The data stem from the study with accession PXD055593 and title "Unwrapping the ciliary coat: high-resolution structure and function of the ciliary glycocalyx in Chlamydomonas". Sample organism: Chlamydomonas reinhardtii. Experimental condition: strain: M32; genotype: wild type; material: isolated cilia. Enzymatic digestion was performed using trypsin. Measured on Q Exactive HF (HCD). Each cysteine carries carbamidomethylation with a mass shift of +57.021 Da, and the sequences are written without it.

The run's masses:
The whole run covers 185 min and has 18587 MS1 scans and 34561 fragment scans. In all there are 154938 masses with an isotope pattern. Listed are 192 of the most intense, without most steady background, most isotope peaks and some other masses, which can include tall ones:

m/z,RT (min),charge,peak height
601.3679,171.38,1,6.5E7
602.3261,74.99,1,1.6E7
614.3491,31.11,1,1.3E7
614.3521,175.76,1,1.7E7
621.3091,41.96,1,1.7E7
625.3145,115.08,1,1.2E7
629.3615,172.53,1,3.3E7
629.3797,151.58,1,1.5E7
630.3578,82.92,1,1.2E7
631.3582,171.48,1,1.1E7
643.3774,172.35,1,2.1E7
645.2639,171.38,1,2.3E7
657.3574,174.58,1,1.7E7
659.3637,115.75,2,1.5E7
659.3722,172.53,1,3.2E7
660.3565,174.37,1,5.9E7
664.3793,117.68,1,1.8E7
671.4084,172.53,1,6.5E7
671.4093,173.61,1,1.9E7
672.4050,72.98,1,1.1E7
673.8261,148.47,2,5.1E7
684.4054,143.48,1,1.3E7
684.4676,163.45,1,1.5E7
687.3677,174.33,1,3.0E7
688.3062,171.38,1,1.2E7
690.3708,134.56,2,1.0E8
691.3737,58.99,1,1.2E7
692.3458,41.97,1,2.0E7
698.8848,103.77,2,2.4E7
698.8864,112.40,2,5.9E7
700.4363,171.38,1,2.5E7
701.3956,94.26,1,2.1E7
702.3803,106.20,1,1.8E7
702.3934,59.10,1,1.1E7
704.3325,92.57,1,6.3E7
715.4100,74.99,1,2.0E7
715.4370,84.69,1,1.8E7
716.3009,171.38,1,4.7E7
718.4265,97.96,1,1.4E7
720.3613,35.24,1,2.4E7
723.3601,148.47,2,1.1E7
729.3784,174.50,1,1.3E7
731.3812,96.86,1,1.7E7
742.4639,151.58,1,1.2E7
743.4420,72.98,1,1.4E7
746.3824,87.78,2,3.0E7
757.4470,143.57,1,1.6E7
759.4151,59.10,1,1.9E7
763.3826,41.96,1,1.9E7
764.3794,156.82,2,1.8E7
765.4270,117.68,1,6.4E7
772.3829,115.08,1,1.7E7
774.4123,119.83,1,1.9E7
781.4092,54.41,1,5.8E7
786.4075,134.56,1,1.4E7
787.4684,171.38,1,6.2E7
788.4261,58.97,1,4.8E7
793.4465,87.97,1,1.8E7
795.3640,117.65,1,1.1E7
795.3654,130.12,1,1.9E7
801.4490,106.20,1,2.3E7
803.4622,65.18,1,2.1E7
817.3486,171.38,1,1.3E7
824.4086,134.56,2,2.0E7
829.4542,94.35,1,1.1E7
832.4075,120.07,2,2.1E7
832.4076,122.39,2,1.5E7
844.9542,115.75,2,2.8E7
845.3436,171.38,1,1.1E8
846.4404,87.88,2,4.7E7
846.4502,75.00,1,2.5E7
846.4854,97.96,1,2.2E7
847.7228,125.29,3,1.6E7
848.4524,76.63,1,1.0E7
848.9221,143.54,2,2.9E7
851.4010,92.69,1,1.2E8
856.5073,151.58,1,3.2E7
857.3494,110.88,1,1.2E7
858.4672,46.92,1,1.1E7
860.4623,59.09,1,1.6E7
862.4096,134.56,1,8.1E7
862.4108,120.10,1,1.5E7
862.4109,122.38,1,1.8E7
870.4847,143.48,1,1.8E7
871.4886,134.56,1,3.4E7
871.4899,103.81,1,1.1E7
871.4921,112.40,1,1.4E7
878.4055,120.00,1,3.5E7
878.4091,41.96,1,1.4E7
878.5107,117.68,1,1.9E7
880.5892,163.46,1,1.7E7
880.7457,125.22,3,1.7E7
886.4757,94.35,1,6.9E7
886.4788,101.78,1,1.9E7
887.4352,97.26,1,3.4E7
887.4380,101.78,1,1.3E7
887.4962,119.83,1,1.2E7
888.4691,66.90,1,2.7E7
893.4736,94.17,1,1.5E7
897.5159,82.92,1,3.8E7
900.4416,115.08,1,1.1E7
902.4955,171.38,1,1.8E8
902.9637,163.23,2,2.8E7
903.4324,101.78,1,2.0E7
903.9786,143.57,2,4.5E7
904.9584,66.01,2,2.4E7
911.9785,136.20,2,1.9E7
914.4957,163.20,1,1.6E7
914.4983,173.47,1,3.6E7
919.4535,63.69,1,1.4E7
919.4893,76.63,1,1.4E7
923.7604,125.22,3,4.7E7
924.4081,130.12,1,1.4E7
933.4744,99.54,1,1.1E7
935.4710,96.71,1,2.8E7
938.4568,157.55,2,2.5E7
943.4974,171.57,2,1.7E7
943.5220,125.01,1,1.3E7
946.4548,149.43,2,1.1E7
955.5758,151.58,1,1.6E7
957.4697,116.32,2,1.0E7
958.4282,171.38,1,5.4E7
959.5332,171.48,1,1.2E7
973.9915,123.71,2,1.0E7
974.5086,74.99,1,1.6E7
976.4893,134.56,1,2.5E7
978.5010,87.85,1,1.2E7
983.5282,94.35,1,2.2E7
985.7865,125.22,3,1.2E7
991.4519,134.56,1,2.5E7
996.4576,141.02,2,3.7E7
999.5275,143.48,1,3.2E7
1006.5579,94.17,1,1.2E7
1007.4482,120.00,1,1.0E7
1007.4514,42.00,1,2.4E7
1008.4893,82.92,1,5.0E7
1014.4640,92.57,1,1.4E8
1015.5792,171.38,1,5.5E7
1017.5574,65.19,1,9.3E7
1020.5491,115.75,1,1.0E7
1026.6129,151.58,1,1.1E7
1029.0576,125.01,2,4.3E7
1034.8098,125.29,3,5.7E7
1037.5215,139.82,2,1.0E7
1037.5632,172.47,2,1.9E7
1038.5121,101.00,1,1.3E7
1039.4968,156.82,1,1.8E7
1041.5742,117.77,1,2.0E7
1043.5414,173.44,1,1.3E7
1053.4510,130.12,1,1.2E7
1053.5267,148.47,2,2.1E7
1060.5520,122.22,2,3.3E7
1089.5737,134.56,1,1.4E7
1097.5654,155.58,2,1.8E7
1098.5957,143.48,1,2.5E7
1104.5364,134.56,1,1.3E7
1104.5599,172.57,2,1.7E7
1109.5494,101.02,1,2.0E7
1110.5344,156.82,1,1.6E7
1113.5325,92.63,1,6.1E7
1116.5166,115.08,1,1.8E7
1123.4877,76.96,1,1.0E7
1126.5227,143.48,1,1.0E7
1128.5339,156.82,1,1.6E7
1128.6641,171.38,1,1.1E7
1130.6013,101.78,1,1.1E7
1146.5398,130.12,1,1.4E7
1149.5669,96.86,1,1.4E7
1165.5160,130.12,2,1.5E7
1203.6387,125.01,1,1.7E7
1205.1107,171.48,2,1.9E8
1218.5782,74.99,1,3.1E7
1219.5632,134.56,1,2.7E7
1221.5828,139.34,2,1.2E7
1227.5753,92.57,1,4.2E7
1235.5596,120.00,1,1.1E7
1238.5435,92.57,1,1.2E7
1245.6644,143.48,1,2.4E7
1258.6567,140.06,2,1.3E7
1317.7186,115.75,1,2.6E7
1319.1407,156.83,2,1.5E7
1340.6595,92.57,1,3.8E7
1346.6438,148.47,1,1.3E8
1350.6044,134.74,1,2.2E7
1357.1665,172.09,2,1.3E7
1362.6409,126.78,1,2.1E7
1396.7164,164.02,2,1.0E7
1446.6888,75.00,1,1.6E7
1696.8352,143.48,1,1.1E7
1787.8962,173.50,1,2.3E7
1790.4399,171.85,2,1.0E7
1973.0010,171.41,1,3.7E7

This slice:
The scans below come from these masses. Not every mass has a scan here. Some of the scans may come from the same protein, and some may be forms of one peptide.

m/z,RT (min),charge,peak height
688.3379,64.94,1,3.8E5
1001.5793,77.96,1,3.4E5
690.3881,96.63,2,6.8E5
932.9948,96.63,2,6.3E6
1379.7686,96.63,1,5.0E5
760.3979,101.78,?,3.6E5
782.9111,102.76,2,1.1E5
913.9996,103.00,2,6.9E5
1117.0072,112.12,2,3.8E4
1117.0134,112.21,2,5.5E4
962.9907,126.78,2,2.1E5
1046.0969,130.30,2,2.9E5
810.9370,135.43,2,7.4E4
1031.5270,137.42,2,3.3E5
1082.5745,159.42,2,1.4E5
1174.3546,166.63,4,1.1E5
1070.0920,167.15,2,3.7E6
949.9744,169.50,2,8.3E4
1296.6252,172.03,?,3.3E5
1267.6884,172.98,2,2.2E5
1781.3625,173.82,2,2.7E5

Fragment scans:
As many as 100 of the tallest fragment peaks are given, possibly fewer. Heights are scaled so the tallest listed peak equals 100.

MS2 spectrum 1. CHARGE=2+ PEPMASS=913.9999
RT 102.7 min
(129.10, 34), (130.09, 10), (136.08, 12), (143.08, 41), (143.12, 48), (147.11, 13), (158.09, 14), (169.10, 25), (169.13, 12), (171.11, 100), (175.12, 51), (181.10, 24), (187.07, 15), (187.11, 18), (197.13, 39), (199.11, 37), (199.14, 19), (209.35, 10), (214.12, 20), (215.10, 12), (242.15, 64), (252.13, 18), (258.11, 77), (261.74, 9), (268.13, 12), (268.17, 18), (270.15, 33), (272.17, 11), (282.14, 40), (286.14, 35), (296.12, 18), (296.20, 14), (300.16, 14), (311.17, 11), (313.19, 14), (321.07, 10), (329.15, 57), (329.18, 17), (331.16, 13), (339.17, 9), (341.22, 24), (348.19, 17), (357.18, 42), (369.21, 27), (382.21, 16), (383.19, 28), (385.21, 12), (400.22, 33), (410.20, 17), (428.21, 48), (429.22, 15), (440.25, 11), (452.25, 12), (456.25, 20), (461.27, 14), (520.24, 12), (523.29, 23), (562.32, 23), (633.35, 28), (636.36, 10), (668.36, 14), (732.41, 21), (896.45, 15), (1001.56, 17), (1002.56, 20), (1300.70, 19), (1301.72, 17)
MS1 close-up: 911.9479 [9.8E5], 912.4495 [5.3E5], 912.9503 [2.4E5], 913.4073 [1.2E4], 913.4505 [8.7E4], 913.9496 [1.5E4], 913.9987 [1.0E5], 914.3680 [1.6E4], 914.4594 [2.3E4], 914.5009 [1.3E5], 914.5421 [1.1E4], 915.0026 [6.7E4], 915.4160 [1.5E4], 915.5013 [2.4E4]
Interpreted peaks:
129.10,y1-H2O
130.09,y1-NH3
143.12,a2
147.11,y1
171.11,b2
214.12,internal AAA
242.15,b3
252.13,internal PTA-H2O
258.11,internal AAD
270.15,internal PTA
282.14,internal PTT-H2O
286.14,internal ADV
300.16,internal PTT
311.17,internal TLN-H2O
313.19,b4
329.15,internal AAAD
329.18,internal TLN
331.16,y3-NH3
348.19,y3
357.18,internal AADV
369.21,internal PTAV
383.19,internal ADVP
400.22,a5
410.20,b5-H2O
428.21,b5
440.25,internal PTAVA
461.27,y4
562.32,y5
633.35,y6
732.41,y7
1001.56,y10
1002.56,y10 13C
1300.70,y13
Assignment: VAAADVPTTPTAVATLNSK
Est. probability: 99%
Source protein: FAS1 domain-containing protein (CHLRE_12g492600v5, A8JDR9)

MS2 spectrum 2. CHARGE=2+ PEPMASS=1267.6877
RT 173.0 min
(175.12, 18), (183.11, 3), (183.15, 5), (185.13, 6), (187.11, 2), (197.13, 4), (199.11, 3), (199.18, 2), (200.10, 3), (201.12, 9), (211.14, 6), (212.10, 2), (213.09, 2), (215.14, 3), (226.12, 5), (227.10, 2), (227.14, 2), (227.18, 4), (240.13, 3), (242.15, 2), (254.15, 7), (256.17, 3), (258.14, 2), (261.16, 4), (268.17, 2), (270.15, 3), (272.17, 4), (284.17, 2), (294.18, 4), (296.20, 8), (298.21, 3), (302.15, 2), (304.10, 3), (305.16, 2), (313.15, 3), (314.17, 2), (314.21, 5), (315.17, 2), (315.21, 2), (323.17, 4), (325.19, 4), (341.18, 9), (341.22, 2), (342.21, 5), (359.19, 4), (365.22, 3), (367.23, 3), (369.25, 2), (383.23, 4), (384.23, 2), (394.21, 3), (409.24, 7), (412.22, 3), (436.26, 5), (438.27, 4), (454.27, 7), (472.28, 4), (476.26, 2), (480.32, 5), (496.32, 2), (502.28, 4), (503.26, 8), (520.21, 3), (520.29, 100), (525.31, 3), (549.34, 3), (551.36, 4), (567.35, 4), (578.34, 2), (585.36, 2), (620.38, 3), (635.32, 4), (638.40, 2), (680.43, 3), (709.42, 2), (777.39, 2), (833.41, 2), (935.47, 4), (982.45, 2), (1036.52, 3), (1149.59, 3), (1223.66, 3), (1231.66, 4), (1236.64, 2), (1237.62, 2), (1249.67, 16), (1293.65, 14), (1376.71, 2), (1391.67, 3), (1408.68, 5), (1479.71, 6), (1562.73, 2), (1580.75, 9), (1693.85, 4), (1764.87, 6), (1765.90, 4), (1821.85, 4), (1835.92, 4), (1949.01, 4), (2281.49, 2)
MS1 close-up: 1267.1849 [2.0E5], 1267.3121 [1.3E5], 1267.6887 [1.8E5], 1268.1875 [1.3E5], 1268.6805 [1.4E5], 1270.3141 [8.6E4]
Interpreted peaks:
175.12,y1
183.11,internal SL-H2O
185.13,internal LA
197.13,internal LT-H2O
199.11,internal PT
199.18,internal IL-CO
201.12,internal SL
213.09,internal DP
215.14,internal LT
227.18,internal IL
240.13,internal GSL-H2O
254.15,b3-H2O
256.17,internal LAA
258.14,internal GSL
296.20,internal LSI-H2O
298.21,internal LLA
305.16,y2-NH3
314.21,internal LSI
341.18,b4-H2O
359.19,b4
369.25,internal LLAA
454.27,b5-H2O
472.28,b5
502.28,y4-H2O
503.26,y4-NH3
520.29,y4
567.35,b6-H2O
585.36,b6
635.32,y5
680.43,b7-H2O
777.39,y7
935.47,y9
1036.52,y10
1149.59,y11
1231.66,y25^2+
1236.64,y12
1293.65,y13
1391.67,y14-NH3
1408.68,y14
1479.71,y15
1562.73,y16-H2O
1580.75,y16
1693.85,y17
1764.87,y18
1835.92,y19
1949.01,y20
Assignment: ASLSILLAALTADGSLTSAAADPTFR picked at isotope +1
Est. probability: 99%
Source protein: FAS1 domain-containing protein (CHLRE_12g492600v5, A8JDR9)

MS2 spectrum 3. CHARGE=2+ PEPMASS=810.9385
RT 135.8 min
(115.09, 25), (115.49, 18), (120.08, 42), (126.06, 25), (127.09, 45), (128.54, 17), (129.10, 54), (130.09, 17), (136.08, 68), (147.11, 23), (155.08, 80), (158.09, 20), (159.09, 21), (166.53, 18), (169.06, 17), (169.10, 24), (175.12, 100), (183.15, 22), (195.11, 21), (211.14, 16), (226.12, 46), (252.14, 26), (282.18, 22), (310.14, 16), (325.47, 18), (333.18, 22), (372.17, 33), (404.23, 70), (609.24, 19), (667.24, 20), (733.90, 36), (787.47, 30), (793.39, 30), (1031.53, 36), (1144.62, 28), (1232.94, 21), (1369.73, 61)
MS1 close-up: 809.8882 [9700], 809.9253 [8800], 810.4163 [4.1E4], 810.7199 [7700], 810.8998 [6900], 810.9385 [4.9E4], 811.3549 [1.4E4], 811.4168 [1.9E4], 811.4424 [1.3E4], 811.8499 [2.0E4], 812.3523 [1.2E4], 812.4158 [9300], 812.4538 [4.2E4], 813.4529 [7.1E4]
Interpreted peaks:
127.09,a2
155.08,b2
158.09,y1-NH3
175.12,y1
195.11,internal PP
226.12,internal PQ
252.14,b3
333.18,y3
733.90,y13^2+
787.47,y7
1031.53,y9
1144.62,y10
1369.73,y12
Assignment: PGPPQLDEELLVASR
Est. probability: 99%
Source protein: Uncharacterized protein (CHLRE_11g475600v5, A0A2K3D8B9)

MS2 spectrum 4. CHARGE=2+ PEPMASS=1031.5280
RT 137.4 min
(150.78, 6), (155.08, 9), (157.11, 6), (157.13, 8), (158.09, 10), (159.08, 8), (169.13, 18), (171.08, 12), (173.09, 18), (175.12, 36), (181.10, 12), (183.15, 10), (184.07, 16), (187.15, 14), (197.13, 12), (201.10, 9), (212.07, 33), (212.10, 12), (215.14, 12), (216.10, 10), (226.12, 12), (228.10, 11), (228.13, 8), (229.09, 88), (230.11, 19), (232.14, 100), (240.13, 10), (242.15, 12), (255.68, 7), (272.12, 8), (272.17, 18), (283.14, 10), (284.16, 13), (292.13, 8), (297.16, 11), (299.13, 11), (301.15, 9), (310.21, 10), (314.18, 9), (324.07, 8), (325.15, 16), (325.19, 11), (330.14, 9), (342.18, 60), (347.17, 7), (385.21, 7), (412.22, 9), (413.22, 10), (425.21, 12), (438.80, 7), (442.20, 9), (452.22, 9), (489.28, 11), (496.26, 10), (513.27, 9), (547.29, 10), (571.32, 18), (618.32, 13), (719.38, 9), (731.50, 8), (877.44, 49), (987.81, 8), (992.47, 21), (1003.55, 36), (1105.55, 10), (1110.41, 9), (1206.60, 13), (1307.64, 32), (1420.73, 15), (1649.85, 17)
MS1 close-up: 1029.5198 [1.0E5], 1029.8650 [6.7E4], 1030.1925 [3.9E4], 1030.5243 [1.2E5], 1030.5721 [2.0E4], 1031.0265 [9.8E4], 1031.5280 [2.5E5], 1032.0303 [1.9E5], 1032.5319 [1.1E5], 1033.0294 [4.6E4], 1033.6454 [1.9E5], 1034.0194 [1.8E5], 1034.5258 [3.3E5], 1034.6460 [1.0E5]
Interpreted peaks:
155.08,internal AT-H2O
157.11,y1-H2O
158.09,y1-NH3
159.08,internal SA
173.09,internal AT
175.12,y1
187.15,internal LT-CO
197.13,internal LT-H2O
201.10,a2
212.07,b2-NH3
212.10,internal TQ-H2O
215.14,internal LT
228.13,internal NL
229.09,b2
230.11,internal TQ
232.14,y2
242.15,internal QL
283.14,internal ATQ-H2O
301.15,internal ATQ
314.18,a3
325.15,b3-NH3
330.14,y3-NH3
342.18,b3
347.17,y3
413.22,b4
496.26,b5-H2O
547.29,y5
618.32,y6
719.38,y7
877.44,y9
992.47,y10
1105.55,y11
1206.60,y12
1307.64,y13
1420.73,y14
1649.85,y16
Assignment: NNLATQLTTLDSATASLDGR
Est. probability: 99%
Source protein: Uncharacterized protein (CHLRE_06g298500v5, A0A2K3DQR9)

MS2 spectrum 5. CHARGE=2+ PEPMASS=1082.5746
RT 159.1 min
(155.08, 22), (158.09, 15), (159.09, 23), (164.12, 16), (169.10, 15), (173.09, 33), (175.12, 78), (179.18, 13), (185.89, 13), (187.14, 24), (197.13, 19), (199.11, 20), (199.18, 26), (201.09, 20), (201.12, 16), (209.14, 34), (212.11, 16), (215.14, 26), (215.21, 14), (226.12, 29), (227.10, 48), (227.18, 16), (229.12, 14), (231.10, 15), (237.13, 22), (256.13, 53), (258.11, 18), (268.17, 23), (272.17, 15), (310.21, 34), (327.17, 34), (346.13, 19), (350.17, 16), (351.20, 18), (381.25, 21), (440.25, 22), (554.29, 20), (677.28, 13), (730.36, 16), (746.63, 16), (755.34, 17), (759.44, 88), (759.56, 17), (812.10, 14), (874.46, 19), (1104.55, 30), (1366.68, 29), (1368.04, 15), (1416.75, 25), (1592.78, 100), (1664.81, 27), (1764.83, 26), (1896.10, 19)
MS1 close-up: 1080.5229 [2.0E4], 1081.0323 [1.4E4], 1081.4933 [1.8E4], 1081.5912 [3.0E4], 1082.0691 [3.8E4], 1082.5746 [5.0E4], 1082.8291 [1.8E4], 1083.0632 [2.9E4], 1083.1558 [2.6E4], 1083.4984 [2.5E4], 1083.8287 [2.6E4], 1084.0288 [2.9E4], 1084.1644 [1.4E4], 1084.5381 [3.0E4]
Interpreted peaks:
158.09,y1-NH3
175.12,y1
199.18,a2
227.18,b2
310.21,b3-H2O
346.13,internal TED
381.25,b4-H2O
759.44,y7
874.46,y8
1104.55,y10
1366.68,y12
1592.78,y14
1764.83,y16
Assignment: LLTATAPEYVTEDLAGLTER picked at isotope +1
Est. probability: 90%
Source protein: Uncharacterized protein (CHLRE_11g475600v5, A0A2K3D8B9)

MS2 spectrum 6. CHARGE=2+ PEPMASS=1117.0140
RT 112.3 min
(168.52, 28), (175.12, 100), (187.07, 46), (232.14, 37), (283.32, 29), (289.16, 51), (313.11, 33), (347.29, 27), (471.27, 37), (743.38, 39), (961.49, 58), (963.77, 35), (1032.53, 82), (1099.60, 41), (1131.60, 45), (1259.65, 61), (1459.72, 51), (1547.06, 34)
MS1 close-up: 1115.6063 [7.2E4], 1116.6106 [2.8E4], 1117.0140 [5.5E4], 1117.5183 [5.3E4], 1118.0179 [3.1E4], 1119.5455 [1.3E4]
Interpreted peaks:
175.12,y1
187.07,internal GE
232.14,y2
313.11,b4-H2O
471.27,y5
743.38,y9
961.49,y11
1032.53,y12
1131.60,y13
1259.65,y15
1459.72,y17
Assignment: ESGGEGDAAAEGAVAAFAGGSPAAGR
Est. probability: 90%
Source protein: Uncharacterized protein (CHLRE_11g475600v5, A0A2K3D8B9)

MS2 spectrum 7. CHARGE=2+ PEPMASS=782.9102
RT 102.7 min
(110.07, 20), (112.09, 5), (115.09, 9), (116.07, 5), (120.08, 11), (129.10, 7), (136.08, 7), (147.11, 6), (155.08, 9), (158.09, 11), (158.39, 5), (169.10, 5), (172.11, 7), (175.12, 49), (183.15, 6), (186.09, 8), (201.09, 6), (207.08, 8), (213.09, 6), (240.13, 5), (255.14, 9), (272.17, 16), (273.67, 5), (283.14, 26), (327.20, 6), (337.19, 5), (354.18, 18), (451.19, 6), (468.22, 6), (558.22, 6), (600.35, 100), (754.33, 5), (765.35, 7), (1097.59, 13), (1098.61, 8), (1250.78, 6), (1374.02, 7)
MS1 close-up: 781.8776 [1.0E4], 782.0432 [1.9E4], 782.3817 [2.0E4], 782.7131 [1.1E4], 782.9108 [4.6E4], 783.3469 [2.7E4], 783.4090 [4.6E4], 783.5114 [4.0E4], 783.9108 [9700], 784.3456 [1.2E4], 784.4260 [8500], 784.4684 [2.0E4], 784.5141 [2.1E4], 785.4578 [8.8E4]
Interpreted peaks: none made
Assignment: no peptide assigned

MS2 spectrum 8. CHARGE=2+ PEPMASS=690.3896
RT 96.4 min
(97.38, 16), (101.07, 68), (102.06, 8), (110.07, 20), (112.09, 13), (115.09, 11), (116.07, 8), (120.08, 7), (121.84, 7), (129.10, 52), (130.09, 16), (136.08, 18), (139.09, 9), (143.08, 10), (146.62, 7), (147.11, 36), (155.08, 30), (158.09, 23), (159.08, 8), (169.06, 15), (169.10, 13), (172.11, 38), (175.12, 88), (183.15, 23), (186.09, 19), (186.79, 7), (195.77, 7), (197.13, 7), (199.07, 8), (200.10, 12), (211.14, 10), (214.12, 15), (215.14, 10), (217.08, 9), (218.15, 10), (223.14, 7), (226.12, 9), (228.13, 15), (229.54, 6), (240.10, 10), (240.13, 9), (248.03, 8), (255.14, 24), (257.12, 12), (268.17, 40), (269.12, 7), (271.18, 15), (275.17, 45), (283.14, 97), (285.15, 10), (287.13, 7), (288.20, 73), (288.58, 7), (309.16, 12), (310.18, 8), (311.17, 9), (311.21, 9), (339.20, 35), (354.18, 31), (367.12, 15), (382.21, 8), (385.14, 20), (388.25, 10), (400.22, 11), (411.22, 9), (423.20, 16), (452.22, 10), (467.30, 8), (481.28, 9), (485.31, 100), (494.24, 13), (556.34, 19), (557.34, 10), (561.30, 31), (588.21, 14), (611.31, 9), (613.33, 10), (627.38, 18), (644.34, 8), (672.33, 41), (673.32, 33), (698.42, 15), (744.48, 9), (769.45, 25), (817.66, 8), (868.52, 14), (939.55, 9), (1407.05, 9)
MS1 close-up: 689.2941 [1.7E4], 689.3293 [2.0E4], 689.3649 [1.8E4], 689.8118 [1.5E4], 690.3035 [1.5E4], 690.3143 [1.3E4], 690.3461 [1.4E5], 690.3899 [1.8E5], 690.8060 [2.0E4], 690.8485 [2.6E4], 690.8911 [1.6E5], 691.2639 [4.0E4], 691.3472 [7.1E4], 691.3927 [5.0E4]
Interpreted peaks:
101.07,Q immonium
129.10,y1-H2O
130.09,y1-NH3
147.11,y1
155.08,b2
214.12,internal AAA
218.15,y2
240.13,internal AAP
255.14,a3
257.12,internal GQA
268.17,internal PLG
269.12,internal QAS-H2O
275.17,y3
283.14,b3
285.15,internal AAAA
287.13,internal QAS
311.17,internal AAAP
339.20,internal APLG
354.18,b4
388.25,y4
423.20,b5-H2O
485.31,y5
494.24,b6-H2O
556.34,y6
611.31,b7
627.38,y7
698.42,y8
769.45,y9
868.52,y10
939.55,y11
Assignment: PGQASAVAAAAPLGAK
Est. probability: 99%
Source protein: Phototropin (PHOT, Q8LPD9)

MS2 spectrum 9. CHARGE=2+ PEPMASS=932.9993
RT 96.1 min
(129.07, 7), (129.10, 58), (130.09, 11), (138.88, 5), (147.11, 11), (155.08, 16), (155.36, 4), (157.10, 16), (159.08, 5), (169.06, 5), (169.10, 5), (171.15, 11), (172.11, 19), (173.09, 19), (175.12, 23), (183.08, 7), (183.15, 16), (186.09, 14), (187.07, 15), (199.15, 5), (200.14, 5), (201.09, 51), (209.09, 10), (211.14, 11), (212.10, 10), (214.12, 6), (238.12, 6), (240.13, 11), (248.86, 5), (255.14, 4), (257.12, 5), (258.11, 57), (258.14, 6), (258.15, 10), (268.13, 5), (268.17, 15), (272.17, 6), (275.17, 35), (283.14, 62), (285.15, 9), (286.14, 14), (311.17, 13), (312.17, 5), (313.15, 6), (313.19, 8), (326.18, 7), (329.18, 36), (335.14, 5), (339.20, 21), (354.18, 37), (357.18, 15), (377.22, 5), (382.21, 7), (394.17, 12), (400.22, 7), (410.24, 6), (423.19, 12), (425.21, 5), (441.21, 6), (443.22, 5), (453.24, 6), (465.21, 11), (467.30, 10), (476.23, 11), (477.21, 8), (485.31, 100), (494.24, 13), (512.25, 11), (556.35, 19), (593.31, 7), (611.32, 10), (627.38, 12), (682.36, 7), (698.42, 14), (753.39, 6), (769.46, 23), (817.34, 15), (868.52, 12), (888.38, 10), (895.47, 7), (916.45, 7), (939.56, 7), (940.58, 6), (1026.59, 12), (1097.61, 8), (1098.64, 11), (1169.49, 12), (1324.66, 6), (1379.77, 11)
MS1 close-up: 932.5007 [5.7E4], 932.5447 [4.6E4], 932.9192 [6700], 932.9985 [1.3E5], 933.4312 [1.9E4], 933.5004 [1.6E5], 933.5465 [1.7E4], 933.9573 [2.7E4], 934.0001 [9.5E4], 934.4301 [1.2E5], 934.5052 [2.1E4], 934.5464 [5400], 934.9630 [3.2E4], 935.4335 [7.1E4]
Compared with scan 8, the neutral mass is about 485.22 Da heavier. The two peak together, so the shorter may have broken off the longer in the ion source. Recurring here: that scan's y3, y5, y6, y7, y8, y9, y10 and y11.
Interpreted peaks:
129.10,y1-H2O
130.09,y1-NH3
147.11,y1
173.09,a2
183.08,b2-H2O
200.14,y2-H2O
201.09,b2
214.12,internal AAA
240.13,internal AAP
257.12,internal GQA
258.11,b3
258.15,y3-NH3
268.13,internal EGV-H2O
268.17,internal PLG
275.17,y3
283.14,internal PGQ
285.15,internal AAAA
286.14,internal EGV
311.17,internal AAAP
313.19,internal AVAA
329.18,a4
339.20,internal APLG
354.18,internal PGQA
357.18,b4
441.21,internal PGQAS
485.31,y5
512.25,internal PGQASA
556.35,y6
627.38,y7
698.42,y8
769.46,y9
868.52,y10
939.56,y11
1026.59,y12
1379.77,y16
Assignment: AEGVEPGQASAVAAAAPLGAK
Est. probability: 99%
Source protein: Phototropin (PHOT, Q8LPD9)
Likely co-fragmented peptide: VVEGLTVGSHAPEDWDR, charge 2, m/z 933.96; its peaks: y1 175.12, b2 199.15, y3 476.23, y6 817.34, y7 888.38, y10 1169.49

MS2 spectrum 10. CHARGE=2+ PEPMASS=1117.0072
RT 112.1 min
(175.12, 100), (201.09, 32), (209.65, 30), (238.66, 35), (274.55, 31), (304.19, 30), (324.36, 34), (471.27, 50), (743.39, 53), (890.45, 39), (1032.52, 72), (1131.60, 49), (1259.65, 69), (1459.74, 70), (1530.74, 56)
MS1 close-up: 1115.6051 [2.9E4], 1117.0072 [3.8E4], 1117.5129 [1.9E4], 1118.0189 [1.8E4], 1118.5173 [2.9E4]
Same precursor as scan 6 and at about the same time. Shared peaks include scan 6's y1, y5, y9, y12, y13, y15 and y17.
Interpreted peaks:
175.12,y1
201.09,internal AE
471.27,y5
743.39,y9
890.45,y10
1032.52,y12
1131.60,y13
1259.65,y15
1459.74,y17
Assignment: ESGGEGDAAAEGAVAAFAGGSPAAGR
Est. probability: 90%
Source protein: Uncharacterized protein (CHLRE_11g475600v5, A0A2K3D8B9)

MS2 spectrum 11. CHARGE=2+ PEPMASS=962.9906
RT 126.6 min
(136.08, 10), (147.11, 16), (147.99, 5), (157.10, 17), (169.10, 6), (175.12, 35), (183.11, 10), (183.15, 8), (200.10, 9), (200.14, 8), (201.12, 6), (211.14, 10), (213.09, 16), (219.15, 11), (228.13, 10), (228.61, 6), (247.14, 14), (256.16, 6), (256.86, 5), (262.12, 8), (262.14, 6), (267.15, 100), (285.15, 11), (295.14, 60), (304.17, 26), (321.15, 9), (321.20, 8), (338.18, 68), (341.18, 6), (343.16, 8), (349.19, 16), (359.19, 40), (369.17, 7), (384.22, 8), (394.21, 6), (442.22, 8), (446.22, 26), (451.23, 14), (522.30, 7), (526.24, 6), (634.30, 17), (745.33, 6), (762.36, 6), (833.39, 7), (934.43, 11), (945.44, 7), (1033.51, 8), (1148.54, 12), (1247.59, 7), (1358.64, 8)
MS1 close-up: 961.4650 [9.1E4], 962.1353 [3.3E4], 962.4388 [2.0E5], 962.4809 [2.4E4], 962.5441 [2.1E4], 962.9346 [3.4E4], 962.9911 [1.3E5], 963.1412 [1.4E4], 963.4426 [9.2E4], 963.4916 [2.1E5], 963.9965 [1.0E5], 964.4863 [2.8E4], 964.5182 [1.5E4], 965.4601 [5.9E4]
Interpreted peaks:
147.11,y1
157.10,internal VG
183.11,internal VT-H2O
200.10,internal AQ
200.14,internal VQ-CO
201.12,internal VT
213.09,internal PD
219.15,internal FV-CO
228.13,internal VQ
247.14,internal FV
256.16,internal VGV
262.14,y2
267.15,a2
285.15,internal GVQ
295.14,b2
304.17,internal FVG
341.18,y3-H2O
343.16,internal QVD
359.19,y3
384.22,internal VGVQ
394.21,b3
446.22,y4
451.23,b4
634.30,y6
745.33,y7-NH3
762.36,y7
833.39,y8
934.43,y9
1033.51,y10
1148.54,y11
1247.59,y12
1358.64,y13-NH3
Assignment: FFVGVQVDVTAQSTSPDK
Est. probability: 99%
Source protein: Phototropin (PHOT, Q8LPD9)

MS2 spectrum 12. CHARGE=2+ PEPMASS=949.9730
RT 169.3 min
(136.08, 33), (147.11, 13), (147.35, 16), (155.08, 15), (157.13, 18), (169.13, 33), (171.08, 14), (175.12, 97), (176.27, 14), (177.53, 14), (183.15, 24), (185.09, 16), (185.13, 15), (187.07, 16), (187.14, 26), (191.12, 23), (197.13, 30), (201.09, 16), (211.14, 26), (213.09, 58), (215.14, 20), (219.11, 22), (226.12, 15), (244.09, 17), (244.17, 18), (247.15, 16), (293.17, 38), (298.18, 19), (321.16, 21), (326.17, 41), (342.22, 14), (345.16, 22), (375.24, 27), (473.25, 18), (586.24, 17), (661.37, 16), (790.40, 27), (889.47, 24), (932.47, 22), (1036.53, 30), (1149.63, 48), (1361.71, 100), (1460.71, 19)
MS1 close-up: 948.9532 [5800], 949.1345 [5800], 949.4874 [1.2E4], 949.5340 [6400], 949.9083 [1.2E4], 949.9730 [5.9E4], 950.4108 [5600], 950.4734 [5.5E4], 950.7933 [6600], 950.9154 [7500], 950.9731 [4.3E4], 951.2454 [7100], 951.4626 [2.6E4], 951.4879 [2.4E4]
Interpreted peaks:
175.12,y1
191.12,a2
219.11,b2
244.09,internal ADG
326.17,internal PDL
375.24,y3
661.37,y6
790.40,y7
889.47,y8
1036.53,y9
1149.63,y10
1361.71,y12
Assignment: FADGFPDLFVENATSIR
Est. probability: 99%
Source protein: ribose-phosphate diphosphokinase (CHLRE_09g394550v5, A0A2K3DD97)

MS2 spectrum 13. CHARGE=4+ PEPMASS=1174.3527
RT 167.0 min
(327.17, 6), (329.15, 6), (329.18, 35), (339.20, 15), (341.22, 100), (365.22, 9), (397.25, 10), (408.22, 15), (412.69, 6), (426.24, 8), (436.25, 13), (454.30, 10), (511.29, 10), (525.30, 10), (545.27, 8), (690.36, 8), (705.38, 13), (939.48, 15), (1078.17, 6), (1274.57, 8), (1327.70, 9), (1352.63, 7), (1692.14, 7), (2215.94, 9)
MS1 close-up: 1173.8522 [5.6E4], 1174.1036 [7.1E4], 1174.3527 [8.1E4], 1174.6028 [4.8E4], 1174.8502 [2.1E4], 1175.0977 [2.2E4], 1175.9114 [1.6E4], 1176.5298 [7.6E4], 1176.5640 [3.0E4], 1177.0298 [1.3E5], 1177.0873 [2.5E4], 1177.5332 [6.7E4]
Interpreted peaks: none made
Assignment: unassigned

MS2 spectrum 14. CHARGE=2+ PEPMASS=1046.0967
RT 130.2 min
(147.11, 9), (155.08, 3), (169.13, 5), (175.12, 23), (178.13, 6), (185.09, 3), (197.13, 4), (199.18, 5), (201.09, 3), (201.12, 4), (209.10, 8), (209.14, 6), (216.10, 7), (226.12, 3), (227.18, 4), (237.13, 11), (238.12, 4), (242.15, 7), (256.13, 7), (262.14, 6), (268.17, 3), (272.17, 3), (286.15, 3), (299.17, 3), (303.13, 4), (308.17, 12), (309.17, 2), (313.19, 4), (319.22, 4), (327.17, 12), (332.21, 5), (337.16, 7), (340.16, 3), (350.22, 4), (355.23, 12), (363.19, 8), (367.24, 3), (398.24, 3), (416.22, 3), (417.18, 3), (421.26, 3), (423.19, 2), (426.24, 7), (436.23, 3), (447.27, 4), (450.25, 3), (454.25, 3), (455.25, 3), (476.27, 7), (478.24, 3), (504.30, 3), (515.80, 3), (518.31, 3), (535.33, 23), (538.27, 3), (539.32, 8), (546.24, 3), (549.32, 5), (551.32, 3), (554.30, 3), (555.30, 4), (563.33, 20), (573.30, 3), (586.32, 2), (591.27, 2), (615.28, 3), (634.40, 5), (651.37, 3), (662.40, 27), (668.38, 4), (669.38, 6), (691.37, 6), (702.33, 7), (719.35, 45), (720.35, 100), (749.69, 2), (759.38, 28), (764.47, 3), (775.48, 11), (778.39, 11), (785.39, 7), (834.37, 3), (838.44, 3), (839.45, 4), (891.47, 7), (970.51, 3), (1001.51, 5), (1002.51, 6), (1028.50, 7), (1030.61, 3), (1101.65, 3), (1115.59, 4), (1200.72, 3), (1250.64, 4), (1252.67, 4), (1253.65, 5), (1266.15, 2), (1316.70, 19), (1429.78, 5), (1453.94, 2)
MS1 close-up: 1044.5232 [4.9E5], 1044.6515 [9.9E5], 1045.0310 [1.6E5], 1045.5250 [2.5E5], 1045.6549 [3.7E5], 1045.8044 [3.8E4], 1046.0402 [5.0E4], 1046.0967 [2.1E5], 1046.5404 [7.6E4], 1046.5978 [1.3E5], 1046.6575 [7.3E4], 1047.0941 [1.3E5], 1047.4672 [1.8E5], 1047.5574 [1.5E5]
Interpreted peaks:
147.11,y1
199.18,a2
227.18,b2
238.12,internal PSA-H2O
242.15,internal AAV
256.13,internal PSA
262.14,y2
303.13,internal SSQ
308.17,internal AHV
313.19,internal LQA
327.17,internal PSAA
337.16,internal QAH
350.22,internal HVI
355.23,b3
363.19,y3
416.22,internal LSSQ
421.26,internal AHVI
426.24,internal PSAAV
436.23,internal QAHV
447.27,internal HVIP
450.25,internal LQAH
476.27,y4
515.80,b10^2+
535.33,a5
539.32,internal PSAAVL
551.32,b11^2+
563.33,b5
586.32,y5-H2O
634.40,a6
662.40,b6
691.37,y6
775.48,b7
778.39,y7
891.47,y8
1030.61,b10
1101.65,b11
1115.59,y11-NH3
1200.72,b12
1316.70,y13
1429.78,y14
Assignment: ILQAHVIPSAAVLSSQLTDK
Est. probability: 99%
Source protein: FAS1 domain-containing protein (CHLRE_12g492600v5, A8JDR9)

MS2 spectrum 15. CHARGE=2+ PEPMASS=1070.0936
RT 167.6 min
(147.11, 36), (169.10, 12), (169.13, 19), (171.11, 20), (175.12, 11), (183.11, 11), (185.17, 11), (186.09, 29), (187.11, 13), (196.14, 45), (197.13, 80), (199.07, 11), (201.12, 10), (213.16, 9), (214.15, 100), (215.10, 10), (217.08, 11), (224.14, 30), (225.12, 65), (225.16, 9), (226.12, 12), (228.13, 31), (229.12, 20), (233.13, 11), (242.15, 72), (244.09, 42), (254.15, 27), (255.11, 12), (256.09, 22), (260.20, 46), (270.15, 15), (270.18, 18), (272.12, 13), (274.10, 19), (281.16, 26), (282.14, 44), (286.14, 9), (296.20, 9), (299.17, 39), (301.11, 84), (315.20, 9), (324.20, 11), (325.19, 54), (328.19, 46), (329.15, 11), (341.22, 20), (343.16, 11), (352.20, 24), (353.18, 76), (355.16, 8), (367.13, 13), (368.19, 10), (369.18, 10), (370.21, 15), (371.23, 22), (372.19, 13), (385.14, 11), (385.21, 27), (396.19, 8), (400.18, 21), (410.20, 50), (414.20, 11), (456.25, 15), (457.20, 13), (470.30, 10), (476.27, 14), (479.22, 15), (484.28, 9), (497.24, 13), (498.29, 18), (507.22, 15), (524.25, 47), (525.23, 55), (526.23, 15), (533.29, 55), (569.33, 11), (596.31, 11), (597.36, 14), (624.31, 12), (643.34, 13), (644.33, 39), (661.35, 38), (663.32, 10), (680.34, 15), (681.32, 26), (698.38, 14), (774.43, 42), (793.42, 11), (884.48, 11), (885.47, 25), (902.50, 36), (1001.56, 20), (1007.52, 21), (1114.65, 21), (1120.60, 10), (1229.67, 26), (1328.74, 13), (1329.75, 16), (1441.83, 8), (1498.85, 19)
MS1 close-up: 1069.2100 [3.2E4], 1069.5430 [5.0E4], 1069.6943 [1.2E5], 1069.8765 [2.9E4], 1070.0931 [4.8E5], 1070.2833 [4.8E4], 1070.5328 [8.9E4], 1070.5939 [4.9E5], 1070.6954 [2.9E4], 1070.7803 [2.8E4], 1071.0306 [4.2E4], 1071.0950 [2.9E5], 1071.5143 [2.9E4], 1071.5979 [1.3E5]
Interpreted peaks:
147.11,y1
171.11,internal LG
185.17,internal LV-CO
186.09,internal QG
187.11,internal DV-CO
199.07,internal SE-H2O
201.12,internal DL-CO
213.16,internal LV
214.15,a2
215.10,internal DV
217.08,internal SE
224.14,b2-H2O
225.12,b2-NH3
228.13,internal VQ
229.12,internal DL
242.15,b2
244.09,internal AGD
256.09,internal GSE-H2O
260.20,y2
270.18,internal VGL
272.12,internal GDV
274.10,internal GSE
281.16,b3-H2O
282.14,b3-NH3
299.17,b3
301.11,internal GAGD
328.19,internal LVD
329.15,internal GDVG
341.22,internal LVQ
343.16,internal AGDV
352.20,b4-H2O
353.18,b4-NH3
370.21,b4
371.23,y3-H2O
385.21,internal DVGL
410.20,b5-NH3
456.25,internal DLVQ
476.27,y4
524.25,b6-H2O
525.23,b6-NH3
533.29,y5
643.34,y6-H2O
644.33,y6-NH3
661.35,y6
680.34,b8-H2O
681.32,b8-NH3
774.43,y7
793.42,b9-H2O
884.48,y8-H2O
902.50,y8
1001.56,y9
1007.52,b11-H2O
1114.65,y10
1120.60,b12-H2O
1229.67,y11
1328.74,y12
1329.75,y12 13C
1441.83,y13
1498.85,y14
Assignment: QLGAGDVGLVDLVQLQGSELK
Est. probability: 99%
Source protein: Phototropin (PHOT, Q8LPD9)

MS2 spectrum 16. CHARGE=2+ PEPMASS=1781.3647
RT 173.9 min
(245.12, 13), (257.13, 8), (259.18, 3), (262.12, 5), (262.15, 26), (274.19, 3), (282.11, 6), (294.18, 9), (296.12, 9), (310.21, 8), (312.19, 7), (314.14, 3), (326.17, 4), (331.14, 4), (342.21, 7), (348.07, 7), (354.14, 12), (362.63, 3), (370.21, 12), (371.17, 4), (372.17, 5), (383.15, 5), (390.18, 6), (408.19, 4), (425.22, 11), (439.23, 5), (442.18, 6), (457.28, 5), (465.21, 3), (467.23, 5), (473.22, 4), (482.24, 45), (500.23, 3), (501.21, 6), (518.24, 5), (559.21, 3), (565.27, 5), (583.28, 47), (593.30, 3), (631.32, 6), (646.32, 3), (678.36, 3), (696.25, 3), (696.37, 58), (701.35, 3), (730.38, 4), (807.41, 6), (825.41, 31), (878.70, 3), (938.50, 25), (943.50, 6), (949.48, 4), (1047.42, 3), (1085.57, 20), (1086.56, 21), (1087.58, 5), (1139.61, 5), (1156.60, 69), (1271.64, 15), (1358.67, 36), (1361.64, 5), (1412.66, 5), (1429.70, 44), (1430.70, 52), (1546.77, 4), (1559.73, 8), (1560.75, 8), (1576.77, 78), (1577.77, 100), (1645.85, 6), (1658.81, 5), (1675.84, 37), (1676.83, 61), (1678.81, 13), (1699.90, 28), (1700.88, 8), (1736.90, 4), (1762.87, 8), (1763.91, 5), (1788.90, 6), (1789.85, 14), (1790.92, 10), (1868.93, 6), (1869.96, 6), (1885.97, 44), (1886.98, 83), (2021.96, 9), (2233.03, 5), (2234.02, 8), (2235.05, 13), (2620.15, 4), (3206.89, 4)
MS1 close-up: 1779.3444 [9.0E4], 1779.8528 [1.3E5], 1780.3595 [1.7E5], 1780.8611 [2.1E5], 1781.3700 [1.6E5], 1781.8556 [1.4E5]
Interpreted peaks:
245.12,y2-NH3
257.13,b2
262.15,y2
294.18,internal PTL-H2O
296.12,internal DPT-H2O
310.21,internal PIV
312.19,internal PTL
314.14,internal DPT
326.17,internal LPD
354.14,b3-NH3
371.17,b3
390.18,internal QNF
408.19,y3-NH3
425.22,y3
457.28,internal PIVF
465.21,y4-NH3
482.24,y4
500.23,b4-H2O
501.21,b4-NH3
518.24,b4
565.27,y5-H2O
583.28,y5
678.36,y6-H2O
696.37,y6
807.41,y7-H2O
825.41,y7
938.50,y8
1085.57,y9
1086.56,y9 13C
1156.60,y10
1271.64,y11
1358.67,y12
1412.66,y13-NH3
1429.70,y13
1430.70,y13 13C
1559.73,y14-NH3
1576.77,y14
1577.77,y14 13C
1658.81,y15-NH3
1675.84,y15
1676.83,y15 13C
1868.93,y17-NH3
1885.97,y17
1886.98,y17 13C
Assignment: QQNFCISDPTLPDCPIVFASDAFLELTGYSR
Est. probability: 90%
Source protein: Phototropin (PHOT, Q8LPD9)

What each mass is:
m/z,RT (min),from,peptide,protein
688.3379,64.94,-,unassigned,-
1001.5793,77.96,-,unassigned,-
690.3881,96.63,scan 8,PGQASAVAAAAPLGAK,PHOT
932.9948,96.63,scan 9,AEGVEPGQASAVAAAAPLGAK,PHOT
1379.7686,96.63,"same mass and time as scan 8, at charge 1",PGQASAVAAAAPLGAK,PHOT
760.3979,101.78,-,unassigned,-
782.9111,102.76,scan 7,unassigned,-
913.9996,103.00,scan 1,VAAADVPTTPTAVATLNSK,FAS1 domain-containing protein (A8JDR9)
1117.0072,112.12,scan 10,ESGGEGDAAAEGAVAAFAGGSPAAGR,Uncharacterized protein (A0A2K3D8B9)
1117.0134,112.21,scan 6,ESGGEGDAAAEGAVAAFAGGSPAAGR,Uncharacterized protein (A0A2K3D8B9)
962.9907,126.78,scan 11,FFVGVQVDVTAQSTSPDK,PHOT
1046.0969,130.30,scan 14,ILQAHVIPSAAVLSSQLTDK,FAS1 domain-containing protein (A8JDR9)
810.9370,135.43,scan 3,PGPPQLDEELLVASR,Uncharacterized protein (A0A2K3D8B9)
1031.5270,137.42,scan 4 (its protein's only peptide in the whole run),NNLATQLTTLDSATASLDGR,Uncharacterized protein (A0A2K3DQR9) (rests on one peptide)
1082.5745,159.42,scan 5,LLTATAPEYVTEDLAGLTER picked at isotope +1,Uncharacterized protein (A0A2K3D8B9)
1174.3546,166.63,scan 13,unassigned,-
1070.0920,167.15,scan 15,QLGAGDVGLVDLVQLQGSELK,PHOT
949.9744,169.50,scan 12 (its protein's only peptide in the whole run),FADGFPDLFVENATSIR,ribose-phosphate diphosphokinase (A0A2K3DD97) (rests on one peptide)
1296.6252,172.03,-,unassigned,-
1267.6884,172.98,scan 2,ASLSILLAALTADGSLTSAAADPTFR picked at isotope +1,FAS1 domain-containing protein (A8JDR9)
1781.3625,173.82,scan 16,QQNFCISDPTLPDCPIVFASDAFLELTGYSR,PHOT

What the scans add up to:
- Scans 1, 2 and 14: 3 peptides of FAS1 domain-containing protein (CHLRE_12g492600v5, A8JDR9). These scans cover residues 245-263, 332-357 and 392-411 of its 521 residues.
- Scans 3, 5, 6 and 10: 3 peptides of Uncharacterized protein (CHLRE_11g475600v5, A0A2K3D8B9). These scans cover residues 2257-2271, 2708-2733 and 2933-2952 of its 3707 residues.
- Scans 8, 9, 11, 15 and 16: 5 peptides of Phototropin (PHOT, Q8LPD9). These scans cover residues 167-187, 212-242, 308-325 and 409-429 of its 749 residues.